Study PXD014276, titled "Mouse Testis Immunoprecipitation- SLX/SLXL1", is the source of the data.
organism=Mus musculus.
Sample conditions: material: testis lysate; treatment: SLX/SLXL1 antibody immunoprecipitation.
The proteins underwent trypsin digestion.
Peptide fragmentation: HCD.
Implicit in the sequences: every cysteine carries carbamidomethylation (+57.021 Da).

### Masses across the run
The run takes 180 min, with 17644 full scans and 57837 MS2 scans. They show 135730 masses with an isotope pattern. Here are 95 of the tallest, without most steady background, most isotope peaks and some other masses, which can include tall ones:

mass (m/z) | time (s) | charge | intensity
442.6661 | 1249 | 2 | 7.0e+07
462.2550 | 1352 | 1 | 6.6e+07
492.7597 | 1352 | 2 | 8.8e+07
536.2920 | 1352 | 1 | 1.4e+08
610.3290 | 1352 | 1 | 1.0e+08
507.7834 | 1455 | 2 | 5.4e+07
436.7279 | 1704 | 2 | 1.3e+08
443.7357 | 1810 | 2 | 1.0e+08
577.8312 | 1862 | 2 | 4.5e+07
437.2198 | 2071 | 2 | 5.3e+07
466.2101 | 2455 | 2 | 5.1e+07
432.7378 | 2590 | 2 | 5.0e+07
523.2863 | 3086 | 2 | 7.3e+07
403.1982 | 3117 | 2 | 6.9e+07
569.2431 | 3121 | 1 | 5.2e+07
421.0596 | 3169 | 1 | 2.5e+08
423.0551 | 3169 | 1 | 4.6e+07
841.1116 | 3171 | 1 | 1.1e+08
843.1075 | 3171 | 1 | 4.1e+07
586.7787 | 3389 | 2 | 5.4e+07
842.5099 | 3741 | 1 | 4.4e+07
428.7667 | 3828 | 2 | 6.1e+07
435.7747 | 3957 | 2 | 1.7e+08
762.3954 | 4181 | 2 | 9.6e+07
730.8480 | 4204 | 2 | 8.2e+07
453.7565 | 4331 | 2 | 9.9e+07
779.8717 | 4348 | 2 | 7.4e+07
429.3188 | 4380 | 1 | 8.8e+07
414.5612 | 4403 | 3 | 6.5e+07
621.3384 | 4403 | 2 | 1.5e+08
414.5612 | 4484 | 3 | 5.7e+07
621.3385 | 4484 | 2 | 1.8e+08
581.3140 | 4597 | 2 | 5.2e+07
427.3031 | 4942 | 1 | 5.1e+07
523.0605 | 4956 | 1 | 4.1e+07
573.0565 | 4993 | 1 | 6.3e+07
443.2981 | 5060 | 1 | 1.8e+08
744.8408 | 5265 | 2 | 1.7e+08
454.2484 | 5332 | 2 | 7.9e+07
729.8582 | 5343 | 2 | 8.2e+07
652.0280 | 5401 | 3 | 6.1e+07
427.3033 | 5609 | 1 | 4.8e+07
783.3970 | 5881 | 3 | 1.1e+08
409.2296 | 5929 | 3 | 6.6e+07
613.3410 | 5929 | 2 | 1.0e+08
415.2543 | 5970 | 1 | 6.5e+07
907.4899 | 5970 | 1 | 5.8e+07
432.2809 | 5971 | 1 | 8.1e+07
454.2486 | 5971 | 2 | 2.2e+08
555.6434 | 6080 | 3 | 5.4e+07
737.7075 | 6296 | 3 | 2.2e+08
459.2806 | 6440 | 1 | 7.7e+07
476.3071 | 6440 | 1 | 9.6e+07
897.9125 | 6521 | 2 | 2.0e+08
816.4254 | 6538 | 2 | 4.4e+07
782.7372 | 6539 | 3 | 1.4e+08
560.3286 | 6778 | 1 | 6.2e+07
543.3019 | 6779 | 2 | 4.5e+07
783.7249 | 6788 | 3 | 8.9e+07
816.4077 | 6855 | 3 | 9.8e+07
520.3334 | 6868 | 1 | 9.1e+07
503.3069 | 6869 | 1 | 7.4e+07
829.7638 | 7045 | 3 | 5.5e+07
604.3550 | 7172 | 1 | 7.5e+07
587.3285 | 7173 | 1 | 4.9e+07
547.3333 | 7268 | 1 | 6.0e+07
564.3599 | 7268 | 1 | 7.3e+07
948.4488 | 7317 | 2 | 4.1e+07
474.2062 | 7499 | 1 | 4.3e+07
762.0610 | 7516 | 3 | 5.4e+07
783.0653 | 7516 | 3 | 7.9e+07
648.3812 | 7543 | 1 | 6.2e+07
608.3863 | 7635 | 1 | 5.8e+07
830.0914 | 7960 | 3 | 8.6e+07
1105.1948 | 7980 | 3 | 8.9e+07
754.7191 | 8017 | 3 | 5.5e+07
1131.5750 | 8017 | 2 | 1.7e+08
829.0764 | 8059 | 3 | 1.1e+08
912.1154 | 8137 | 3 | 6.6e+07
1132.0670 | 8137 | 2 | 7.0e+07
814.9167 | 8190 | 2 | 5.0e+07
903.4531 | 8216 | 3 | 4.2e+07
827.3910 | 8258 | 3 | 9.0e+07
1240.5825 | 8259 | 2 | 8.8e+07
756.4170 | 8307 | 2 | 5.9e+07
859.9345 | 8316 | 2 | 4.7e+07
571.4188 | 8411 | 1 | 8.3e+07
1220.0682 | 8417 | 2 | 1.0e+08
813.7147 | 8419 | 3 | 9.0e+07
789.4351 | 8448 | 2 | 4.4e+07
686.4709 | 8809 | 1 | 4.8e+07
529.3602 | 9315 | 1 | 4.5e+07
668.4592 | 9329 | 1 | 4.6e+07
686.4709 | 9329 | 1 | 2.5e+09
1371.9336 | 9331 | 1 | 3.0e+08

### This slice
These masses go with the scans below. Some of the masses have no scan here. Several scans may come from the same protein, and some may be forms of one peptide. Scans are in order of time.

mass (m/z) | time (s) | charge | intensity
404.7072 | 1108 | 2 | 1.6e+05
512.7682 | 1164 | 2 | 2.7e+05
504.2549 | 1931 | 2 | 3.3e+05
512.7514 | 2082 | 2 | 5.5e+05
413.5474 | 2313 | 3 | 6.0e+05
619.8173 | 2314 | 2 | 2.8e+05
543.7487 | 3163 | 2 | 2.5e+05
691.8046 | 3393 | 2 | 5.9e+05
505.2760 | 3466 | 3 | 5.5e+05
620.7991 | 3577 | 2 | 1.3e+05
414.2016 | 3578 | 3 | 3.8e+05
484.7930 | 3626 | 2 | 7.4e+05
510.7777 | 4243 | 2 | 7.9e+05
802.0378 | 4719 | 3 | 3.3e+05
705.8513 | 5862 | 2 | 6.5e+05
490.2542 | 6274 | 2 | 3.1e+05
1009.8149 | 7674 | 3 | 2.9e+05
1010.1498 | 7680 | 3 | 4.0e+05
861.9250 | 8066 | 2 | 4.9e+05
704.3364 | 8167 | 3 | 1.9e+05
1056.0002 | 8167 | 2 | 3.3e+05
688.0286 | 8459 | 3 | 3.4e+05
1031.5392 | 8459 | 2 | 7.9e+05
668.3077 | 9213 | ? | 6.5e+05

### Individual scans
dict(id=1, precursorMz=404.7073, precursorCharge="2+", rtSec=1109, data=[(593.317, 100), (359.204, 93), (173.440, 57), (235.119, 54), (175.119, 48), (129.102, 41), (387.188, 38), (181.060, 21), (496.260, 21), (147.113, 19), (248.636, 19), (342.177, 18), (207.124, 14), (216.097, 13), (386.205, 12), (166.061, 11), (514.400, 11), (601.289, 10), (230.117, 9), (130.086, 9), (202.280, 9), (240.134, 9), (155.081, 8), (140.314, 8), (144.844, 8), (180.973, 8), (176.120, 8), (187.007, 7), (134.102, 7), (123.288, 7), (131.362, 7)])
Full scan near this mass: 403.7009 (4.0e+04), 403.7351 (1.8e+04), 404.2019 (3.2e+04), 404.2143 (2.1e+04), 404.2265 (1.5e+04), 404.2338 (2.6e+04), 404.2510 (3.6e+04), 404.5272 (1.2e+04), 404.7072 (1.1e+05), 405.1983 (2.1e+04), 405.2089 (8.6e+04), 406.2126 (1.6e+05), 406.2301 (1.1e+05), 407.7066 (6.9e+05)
Top hit: SQPHPSR
Confidence: 65%
Identified fragments: y1 (175.12), y1 iso1 (176.12), internal-PH-CO (207.12), b2 (216.10), internal-PH (235.12), y4 2+ (248.64), y3-NH3 (342.18), y3 (359.20), y4 (496.26), y5 (593.32)

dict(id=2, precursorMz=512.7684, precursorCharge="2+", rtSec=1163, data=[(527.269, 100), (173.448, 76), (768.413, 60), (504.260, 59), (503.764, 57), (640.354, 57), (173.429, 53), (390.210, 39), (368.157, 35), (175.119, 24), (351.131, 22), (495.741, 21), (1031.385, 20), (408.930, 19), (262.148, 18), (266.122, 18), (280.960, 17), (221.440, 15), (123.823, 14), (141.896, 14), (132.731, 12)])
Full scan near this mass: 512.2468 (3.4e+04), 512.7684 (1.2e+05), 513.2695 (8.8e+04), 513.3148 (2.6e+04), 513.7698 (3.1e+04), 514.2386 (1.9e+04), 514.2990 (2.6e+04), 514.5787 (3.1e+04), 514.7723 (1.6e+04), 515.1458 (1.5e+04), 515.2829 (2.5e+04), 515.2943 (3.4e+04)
Top hit: QQQLHQSR
Confidence: 99%
Identified fragments: y1 (175.12), y2 (262.15), b3-NH3 (368.16), y3 (390.21), precursor-H2O 2+ (503.76), precursor-NH3 2+ (504.26), y4 (527.27), y5 (640.35), y6 (768.41)

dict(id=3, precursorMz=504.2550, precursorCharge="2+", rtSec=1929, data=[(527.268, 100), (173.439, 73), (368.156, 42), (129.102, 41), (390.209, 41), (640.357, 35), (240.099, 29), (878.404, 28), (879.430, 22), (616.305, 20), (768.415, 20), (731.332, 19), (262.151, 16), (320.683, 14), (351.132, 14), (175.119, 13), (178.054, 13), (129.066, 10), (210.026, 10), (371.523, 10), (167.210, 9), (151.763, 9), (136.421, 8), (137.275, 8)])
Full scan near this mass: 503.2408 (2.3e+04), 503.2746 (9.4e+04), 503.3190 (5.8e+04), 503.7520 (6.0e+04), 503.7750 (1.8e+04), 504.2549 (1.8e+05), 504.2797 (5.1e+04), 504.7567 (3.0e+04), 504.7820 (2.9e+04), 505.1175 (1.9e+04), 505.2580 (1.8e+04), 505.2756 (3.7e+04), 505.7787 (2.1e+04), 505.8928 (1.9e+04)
Against scan 2, the neutral mass is about 17.03 Da lighter. Recurring here: that scan's y1, y2, y3, y4, y5 and y6.
Top hit: [Gln->pyro-Glu]-QQQLHQSR
Confidence: 99%
Identified fragments: y1 (175.12), b2 (240.10), y2 (262.15), y5 2+ (320.68), b3-NH3 (351.13), b3 (368.16), y3 (390.21), y4 (527.27), y5 (640.36), y6 (768.42)

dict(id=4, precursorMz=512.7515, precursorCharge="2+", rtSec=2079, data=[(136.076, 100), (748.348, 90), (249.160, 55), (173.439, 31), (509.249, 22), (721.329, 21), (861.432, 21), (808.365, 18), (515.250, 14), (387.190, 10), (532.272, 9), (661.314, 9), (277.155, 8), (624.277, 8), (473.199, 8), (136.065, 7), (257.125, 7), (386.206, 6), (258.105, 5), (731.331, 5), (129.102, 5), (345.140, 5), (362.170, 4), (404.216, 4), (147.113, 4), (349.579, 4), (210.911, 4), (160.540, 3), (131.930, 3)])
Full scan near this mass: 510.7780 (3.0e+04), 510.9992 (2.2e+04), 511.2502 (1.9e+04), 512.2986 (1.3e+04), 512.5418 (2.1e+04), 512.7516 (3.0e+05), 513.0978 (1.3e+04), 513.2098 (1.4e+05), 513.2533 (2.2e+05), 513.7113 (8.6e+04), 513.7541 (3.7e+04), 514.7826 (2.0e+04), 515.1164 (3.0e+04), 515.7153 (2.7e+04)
Top hit: YLSEQQEK
Confidence: 99%
Identified fragments: y1-H2O (129.10), imm Y (136.08), y1 (147.11), a2 (249.16), internal-QQ (257.13), b2 (277.16), internal-SEQ (345.14), y3-H2O (386.21), y3-NH3 (387.19), y3 (404.22), internal-SEQQ (473.20), y4-NH3 (515.25), y4 (532.27), y5 (661.31), b6-H2O (731.33), y6 (748.35), y7 (861.43)

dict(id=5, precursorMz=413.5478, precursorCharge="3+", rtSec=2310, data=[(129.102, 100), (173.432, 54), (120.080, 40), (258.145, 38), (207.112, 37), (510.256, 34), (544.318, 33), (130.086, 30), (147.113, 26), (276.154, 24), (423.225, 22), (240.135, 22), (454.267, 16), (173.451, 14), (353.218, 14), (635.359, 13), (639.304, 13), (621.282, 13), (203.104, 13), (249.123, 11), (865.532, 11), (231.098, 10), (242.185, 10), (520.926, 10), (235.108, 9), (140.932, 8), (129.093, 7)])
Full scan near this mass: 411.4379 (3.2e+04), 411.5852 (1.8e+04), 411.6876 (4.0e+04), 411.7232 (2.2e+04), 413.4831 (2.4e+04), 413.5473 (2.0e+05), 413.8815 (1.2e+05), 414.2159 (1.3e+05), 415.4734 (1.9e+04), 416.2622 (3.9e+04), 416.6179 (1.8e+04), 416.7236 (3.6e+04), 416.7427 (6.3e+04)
Top hit: LKTEQESFEK
Confidence: 99%
Identified fragments: imm F (120.08), y1-H2O (129.10), y1-NH3 (130.09), y1 (147.11), internal-TE-CO (203.10), internal-SF-CO (207.11), internal-TE (231.10), internal-SF (235.11), b2 (242.19), y2-H2O (258.15), y2 (276.15), y3 (423.23), b4-H2O (454.27), y4 (510.26), y5-H2O (621.28), y5 (639.30)

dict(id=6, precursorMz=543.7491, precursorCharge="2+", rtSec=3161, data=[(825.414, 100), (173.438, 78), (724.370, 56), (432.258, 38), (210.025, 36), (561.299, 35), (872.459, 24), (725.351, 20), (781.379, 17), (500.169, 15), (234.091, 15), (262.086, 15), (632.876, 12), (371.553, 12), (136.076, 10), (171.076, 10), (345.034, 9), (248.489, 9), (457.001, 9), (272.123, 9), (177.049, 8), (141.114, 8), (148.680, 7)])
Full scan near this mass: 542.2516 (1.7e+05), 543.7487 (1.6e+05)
Top hit: TCTYESLGR
Confidence: 99%
Identified fragments: imm Y (136.08), a2 (234.09), b2 (262.09), y4 (432.26), y5 (561.30), y6 (724.37), y7 (825.41)

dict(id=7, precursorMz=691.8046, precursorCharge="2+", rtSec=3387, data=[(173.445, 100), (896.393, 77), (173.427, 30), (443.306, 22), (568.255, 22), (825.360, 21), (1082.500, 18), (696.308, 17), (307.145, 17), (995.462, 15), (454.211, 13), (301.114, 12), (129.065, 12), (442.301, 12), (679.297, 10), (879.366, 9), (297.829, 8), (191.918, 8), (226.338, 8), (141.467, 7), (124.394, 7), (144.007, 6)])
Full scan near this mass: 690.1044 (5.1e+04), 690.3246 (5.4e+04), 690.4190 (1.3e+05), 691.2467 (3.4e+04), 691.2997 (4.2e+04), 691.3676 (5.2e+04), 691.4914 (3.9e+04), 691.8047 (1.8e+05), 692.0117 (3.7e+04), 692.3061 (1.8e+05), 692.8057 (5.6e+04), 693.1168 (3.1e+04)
Top hit: GAGDSVAEQNFCK
Confidence: 99%
Identified fragments: b2 (129.07), b4 (301.11), y2 (307.15), y3 (454.21), y4 (568.26), y5-NH3 (679.30), y5 (696.31), y6 (825.36), y7-NH3 (879.37), y7 (896.39), y8 (995.46), y9 (1082.50)

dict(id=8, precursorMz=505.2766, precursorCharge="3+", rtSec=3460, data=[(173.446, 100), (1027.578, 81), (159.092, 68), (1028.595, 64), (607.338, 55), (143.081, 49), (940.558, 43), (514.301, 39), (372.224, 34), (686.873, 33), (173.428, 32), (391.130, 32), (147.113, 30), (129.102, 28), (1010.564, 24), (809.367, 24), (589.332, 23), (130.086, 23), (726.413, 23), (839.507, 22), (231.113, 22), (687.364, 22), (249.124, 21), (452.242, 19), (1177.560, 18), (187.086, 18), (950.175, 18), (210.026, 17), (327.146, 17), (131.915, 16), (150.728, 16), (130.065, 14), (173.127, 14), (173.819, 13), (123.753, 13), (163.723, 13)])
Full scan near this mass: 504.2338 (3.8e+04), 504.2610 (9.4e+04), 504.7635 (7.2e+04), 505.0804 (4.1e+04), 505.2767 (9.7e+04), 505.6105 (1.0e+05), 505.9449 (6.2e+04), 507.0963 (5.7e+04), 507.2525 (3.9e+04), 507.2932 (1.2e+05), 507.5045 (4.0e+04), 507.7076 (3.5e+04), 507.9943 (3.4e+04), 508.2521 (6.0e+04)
Top hit: AAGTWSTLRPTPQK
Confidence: 99%
Identified fragments: y1-H2O (129.10), y1-NH3 (130.09), b2 (143.08), y1 (147.11), imm W (159.09), y3 (372.22), y9 2+ (514.30), y10 2+ (607.34), y7 (839.51), y8 (940.56), y9-NH3 (1010.56), y9 (1027.58)

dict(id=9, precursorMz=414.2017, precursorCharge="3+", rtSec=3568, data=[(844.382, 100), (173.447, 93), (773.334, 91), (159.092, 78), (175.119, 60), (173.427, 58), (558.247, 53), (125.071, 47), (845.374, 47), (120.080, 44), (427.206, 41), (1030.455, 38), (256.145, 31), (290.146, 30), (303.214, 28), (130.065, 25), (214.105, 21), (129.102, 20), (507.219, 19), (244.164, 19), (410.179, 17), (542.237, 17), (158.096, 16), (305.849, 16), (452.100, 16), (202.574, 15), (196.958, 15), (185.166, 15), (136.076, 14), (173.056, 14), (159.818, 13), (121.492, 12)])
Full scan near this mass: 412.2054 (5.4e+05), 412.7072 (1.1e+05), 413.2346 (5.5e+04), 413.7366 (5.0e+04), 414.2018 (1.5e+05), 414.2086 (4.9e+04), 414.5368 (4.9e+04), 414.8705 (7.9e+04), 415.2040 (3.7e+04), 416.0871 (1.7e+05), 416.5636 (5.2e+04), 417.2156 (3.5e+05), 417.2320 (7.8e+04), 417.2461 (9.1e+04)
Top hit: IPWASQMHDR
Confidence: 99%
Identified fragments: imm W (159.09), y1 (175.12), y3 2+ (214.11), y2 (290.15), y3-NH3 (410.18), y3 (427.21), y8-NH3 2+ (507.22), y4 (558.25), y6 (773.33), y7 (844.38), y8 (1030.46)

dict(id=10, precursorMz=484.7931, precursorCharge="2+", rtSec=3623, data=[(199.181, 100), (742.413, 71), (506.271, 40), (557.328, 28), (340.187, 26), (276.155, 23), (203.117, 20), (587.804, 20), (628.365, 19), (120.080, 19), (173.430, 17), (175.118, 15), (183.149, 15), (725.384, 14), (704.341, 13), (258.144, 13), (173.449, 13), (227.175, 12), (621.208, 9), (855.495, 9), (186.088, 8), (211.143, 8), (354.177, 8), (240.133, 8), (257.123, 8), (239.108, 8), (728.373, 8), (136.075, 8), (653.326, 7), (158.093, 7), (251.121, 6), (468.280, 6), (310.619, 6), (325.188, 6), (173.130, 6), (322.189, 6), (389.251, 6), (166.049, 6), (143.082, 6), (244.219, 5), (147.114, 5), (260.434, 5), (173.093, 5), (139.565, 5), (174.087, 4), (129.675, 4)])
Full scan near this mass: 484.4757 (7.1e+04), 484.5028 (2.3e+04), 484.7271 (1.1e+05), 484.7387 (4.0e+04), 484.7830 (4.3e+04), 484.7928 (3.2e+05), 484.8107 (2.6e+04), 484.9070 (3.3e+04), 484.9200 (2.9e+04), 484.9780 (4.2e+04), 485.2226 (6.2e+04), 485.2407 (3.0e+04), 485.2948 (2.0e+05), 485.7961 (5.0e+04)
Top hit: LINAAPIEK
Confidence: 99%
Identified fragments: internal-AA (143.08), y1 (147.11), internal-NA-CO (158.09), internal-PI-CO (183.15), internal-NA (186.09), a2 (199.18), internal-PI (211.14), b2 (227.18), internal-AAP (240.13), internal-NAA (257.12), y2-H2O (258.14), y2 (276.16), internal-PIE (340.19), internal-NAAP (354.18), y4-H2O (468.28), y5 (557.33), y6 (628.37), y7-NH3 (725.38), y7 (742.41), y8 (855.50)

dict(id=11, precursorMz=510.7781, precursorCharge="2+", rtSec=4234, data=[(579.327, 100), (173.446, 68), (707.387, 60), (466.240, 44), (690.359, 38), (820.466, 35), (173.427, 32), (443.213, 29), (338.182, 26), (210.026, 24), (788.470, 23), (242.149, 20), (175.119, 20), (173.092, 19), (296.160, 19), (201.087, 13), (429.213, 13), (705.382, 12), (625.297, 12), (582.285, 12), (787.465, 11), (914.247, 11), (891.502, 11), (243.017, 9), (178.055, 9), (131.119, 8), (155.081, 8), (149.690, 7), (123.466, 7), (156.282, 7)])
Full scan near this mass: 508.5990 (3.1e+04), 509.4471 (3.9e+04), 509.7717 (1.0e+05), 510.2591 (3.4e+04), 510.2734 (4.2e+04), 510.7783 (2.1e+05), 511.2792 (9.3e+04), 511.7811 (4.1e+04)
Top hit: EALQLQYR
Confidence: 99%
Identified fragments: a2 (173.09), y1 (175.12), b2 (201.09), internal-LQ (242.15), b3-H2O (296.16), y2 (338.18), y3 (466.24), y4 (579.33), y5-NH3 (690.36), y5 (707.39), y6 (820.47), y7 (891.50)

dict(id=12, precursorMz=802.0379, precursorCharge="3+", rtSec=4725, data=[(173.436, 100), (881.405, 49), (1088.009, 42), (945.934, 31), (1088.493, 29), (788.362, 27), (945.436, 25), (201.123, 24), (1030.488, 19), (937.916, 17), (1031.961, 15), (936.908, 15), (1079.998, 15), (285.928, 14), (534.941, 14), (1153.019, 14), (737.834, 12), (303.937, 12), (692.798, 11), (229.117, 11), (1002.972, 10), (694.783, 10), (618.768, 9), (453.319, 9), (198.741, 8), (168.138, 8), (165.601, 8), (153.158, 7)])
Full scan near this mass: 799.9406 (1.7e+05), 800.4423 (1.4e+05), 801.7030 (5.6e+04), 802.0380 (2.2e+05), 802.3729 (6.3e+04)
Top hit: VEN[Deamidated]GIQWTCQQNDICRPQR as its M+1 isotope
Confidence: 90%
Identified fragments: a2 (201.12), b2 (229.12), y11 2+ (737.83), y12 2+ (788.36), y13 2+ (881.41), y14-NH3 2+ (936.91), y14 2+ (945.44), y14 2+ iso1 (945.93), y16 2+ (1030.49), y17 2+ (1088.01)

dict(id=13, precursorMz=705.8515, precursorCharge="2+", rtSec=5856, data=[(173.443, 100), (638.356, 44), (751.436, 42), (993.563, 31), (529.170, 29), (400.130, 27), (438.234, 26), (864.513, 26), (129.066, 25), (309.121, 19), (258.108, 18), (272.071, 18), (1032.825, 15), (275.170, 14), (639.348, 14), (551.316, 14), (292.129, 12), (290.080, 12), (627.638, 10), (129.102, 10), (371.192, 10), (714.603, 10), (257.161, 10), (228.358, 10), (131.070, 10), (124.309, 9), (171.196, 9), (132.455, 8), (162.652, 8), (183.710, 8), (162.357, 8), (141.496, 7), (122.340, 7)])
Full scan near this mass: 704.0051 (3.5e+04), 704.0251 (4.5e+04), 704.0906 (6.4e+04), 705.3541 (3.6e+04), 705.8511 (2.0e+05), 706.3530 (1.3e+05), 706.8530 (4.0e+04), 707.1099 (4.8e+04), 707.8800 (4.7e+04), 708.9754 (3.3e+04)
Top hit: ECQELLSLYQK
Confidence: 99%
Identified fragments: y1-H2O (129.10), y2-H2O (257.16), internal-QE (258.11), b2-H2O (272.07), y2 (275.17), b2 (290.08), internal-YQ (292.13), internal-QEL (371.19), b3-H2O (400.13), y3 (438.23), b4-H2O (529.17), y4 (551.32), y5 (638.36), y6 (751.44), y7 (864.51), y8 (993.56)

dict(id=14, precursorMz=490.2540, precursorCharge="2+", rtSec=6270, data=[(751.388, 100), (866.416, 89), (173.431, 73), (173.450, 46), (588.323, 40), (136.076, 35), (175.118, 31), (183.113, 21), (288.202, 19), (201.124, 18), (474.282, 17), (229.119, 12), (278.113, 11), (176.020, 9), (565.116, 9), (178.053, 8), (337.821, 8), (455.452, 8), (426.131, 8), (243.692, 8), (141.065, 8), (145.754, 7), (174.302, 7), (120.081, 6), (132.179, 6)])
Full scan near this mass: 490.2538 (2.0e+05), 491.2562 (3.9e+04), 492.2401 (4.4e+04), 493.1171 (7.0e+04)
Top hit: LDYNWLR
Confidence: 99%
Identified fragments: imm Y (136.08), y1 (175.12), a2 (201.12), b2 (229.12), internal-YN (278.11), y2 (288.20), y3 (474.28), y4 (588.32), y5 (751.39), y6 (866.42)

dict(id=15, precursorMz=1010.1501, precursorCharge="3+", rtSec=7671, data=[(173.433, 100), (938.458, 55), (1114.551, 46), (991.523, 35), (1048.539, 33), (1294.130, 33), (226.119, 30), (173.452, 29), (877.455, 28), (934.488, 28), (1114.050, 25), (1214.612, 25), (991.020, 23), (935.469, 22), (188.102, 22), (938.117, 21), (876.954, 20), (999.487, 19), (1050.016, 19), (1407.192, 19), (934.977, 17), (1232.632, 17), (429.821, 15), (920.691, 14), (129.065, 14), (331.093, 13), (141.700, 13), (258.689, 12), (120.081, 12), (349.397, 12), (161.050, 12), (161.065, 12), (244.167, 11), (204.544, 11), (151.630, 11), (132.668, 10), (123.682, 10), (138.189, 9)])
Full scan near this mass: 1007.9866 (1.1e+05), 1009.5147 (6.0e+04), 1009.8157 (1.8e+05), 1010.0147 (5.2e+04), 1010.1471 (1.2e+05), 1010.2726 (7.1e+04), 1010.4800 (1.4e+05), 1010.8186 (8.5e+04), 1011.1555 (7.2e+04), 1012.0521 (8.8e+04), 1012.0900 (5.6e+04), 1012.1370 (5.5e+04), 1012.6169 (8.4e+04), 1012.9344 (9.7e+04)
Top hit: NTPQCSLMDLDGSFLSVARPQNYGQTK as its M+1 isotope
Confidence: 60%
Identified fragments: imm F (120.08), a2 (188.10), y16 2+ (876.95), y16 2+ iso1 (877.46), y17 2+ (934.49), y8 (935.47), y18 2+ (991.02), y18 2+ iso1 (991.52), y19 2+ (1048.54), y20 2+ (1114.05), y20 2+ iso1 (1114.55), y23 2+ (1294.13)

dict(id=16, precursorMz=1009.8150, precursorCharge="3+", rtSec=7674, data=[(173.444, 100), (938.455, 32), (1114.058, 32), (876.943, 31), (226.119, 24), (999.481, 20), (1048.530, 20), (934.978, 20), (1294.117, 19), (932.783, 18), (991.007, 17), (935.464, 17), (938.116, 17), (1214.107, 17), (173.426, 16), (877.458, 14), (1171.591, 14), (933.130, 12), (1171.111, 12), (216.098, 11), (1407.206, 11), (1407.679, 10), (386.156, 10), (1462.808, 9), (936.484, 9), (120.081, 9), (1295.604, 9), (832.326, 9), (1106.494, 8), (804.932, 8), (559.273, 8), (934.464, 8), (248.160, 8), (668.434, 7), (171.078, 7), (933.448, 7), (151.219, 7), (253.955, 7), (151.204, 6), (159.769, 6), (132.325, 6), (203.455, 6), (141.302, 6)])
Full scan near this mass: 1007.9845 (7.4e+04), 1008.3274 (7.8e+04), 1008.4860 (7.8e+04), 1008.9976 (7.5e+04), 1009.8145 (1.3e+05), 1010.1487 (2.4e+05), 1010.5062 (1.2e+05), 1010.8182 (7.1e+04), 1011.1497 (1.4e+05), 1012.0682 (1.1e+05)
Top hit: NTPQCSLMDLDGSFLSVARPQNYGQTK
Confidence: 90%
Identified fragments: imm F (120.08), b2 (216.10), y2 (248.16), y14 2+ (804.93), y16 2+ (876.94), y17 2+ (934.46), y8 (935.46), y25 3+ (938.12), y25 3+ iso1 (938.46), y18 2+ (991.01), y19 2+ (1048.53), y20 2+ (1114.06), y22 2+ (1214.11), y23 2+ (1294.12)

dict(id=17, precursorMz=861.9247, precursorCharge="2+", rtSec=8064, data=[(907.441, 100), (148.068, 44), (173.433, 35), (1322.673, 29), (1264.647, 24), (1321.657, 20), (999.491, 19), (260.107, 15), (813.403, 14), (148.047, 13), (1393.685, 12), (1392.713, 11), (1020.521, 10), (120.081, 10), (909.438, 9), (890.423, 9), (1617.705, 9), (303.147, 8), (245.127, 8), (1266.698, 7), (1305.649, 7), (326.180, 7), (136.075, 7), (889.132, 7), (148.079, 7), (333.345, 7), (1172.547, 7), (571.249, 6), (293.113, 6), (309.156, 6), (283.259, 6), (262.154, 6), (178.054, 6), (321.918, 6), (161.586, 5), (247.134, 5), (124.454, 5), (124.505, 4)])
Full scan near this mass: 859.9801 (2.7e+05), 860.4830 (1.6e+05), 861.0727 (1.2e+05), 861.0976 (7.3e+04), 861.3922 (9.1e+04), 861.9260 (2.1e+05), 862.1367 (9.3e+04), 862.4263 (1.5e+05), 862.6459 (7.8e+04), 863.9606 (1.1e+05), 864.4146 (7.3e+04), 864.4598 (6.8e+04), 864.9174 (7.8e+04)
Top hit: MAGAAGPFLPGSAFWSR
Confidence: 90%
Identified fragments: imm F (120.08), y2-NH3 (245.13), b3 (260.11), y2 (262.15), y8-NH3 (890.42), y8 (907.44), y9 (1020.52), y11 (1264.65), y12 (1321.66), y13 (1392.71)

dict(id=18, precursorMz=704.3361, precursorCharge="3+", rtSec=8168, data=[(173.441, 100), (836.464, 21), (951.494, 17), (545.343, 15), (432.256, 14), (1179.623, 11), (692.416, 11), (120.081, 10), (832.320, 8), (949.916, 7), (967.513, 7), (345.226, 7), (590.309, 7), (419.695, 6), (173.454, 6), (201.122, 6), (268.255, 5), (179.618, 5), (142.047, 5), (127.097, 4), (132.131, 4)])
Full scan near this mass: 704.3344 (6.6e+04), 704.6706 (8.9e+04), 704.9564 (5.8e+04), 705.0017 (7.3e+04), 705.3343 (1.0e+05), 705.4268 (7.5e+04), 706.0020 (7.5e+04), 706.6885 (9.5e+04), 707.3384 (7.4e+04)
Top hit: NTPQCSLMDLDGSFLSVAR
Confidence: 90%
Identified fragments: imm F (120.08), internal-SL (201.12), y3 (345.23), y4 (432.26), y5 (545.34), y11 2+ (590.31), y6 (692.42), y8 (836.46), y9 (951.49), y11 (1179.62)

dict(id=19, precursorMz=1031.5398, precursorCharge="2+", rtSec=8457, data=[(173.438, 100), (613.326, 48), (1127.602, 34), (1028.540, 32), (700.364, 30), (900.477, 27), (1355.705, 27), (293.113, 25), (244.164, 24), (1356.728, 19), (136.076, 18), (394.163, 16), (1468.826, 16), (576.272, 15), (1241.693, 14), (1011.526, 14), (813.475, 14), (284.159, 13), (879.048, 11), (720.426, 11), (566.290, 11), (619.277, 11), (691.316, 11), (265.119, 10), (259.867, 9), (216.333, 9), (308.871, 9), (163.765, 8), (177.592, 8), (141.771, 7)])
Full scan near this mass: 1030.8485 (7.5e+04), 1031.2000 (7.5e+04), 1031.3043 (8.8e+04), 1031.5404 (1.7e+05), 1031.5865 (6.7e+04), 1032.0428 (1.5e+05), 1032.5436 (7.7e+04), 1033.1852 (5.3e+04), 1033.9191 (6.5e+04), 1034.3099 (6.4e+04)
Top hit: YETSLLDLVQSLSPNSAPK
Confidence: 99%
Identified fragments: imm Y (136.08), y2 (244.16), a2 (265.12), b2 (293.11), b3 (394.16), b5-H2O (576.27), y6 (613.33), y7 (700.36), y9 (900.48), y10-NH3 (1011.53), y10 (1028.54), y11 (1127.60), y13 (1355.71), y14 (1468.83)

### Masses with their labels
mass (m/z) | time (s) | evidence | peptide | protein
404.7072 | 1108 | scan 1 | SQPHPSR (uncertain) | Kiaa1328, if the peptide is right
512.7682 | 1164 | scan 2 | QQQLHQSR | Kiaa1328
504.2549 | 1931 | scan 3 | [Gln->pyro-Glu]-QQQLHQSR | Kiaa1328
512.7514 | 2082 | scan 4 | YLSEQQEK | Kiaa1328
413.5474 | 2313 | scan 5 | LKTEQESFEK | Kiaa1328
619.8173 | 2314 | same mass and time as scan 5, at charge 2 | LKTEQESFEK | Kiaa1328
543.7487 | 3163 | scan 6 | TCTYESLGR | Kiaa1328
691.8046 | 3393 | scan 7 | GAGDSVAEQNFCK | Kiaa1328
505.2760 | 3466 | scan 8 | AAGTWSTLRPTPQK | Kiaa1328
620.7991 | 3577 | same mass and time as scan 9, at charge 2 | IPWASQMHDR | Kiaa1328
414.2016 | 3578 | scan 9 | IPWASQMHDR | Kiaa1328
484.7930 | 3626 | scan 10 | LINAAPIEK | Kiaa1328
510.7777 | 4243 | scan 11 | EALQLQYR | Kiaa1328
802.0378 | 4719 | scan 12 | VEN[Deamidated]GIQWTCQQNDICRPQR as its M+1 isotope | Kiaa1328
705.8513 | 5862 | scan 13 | ECQELLSLYQK | Kiaa1328
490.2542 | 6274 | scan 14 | LDYNWLR | Kiaa1328
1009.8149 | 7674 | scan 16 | NTPQCSLMDLDGSFLSVARPQNYGQTK | Kiaa1328
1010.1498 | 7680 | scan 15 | NTPQCSLMDLDGSFLSVARPQNYGQTK as its M+1 isotope (uncertain) | Kiaa1328, if the peptide is right
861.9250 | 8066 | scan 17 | MAGAAGPFLPGSAFWSR | Kiaa1328
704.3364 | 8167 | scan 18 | NTPQCSLMDLDGSFLSVAR | Kiaa1328
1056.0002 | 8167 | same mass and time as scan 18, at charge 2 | NTPQCSLMDLDGSFLSVAR | Kiaa1328
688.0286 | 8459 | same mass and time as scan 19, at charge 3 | YETSLLDLVQSLSPNSAPK | Kiaa1328
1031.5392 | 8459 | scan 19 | YETSLLDLVQSLSPNSAPK | Kiaa1328
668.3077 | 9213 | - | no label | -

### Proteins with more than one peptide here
- Scans 2, 3, 4, 5, 6, 7, 8, 9, 10, 11, 12, 13, 14, 16, 17, 18 and 19: 16 peptides of Protein hinderin (Kiaa1328, Q6NZK5). These scans cover residues 1-17, 70-82, 122-131, 148-174, 197-223, 265-273, 275-283, 343-352, 403-417, 490-508, 546-564 and 572-585 of its 612 residues. Scans 1 and 15 may belong here too.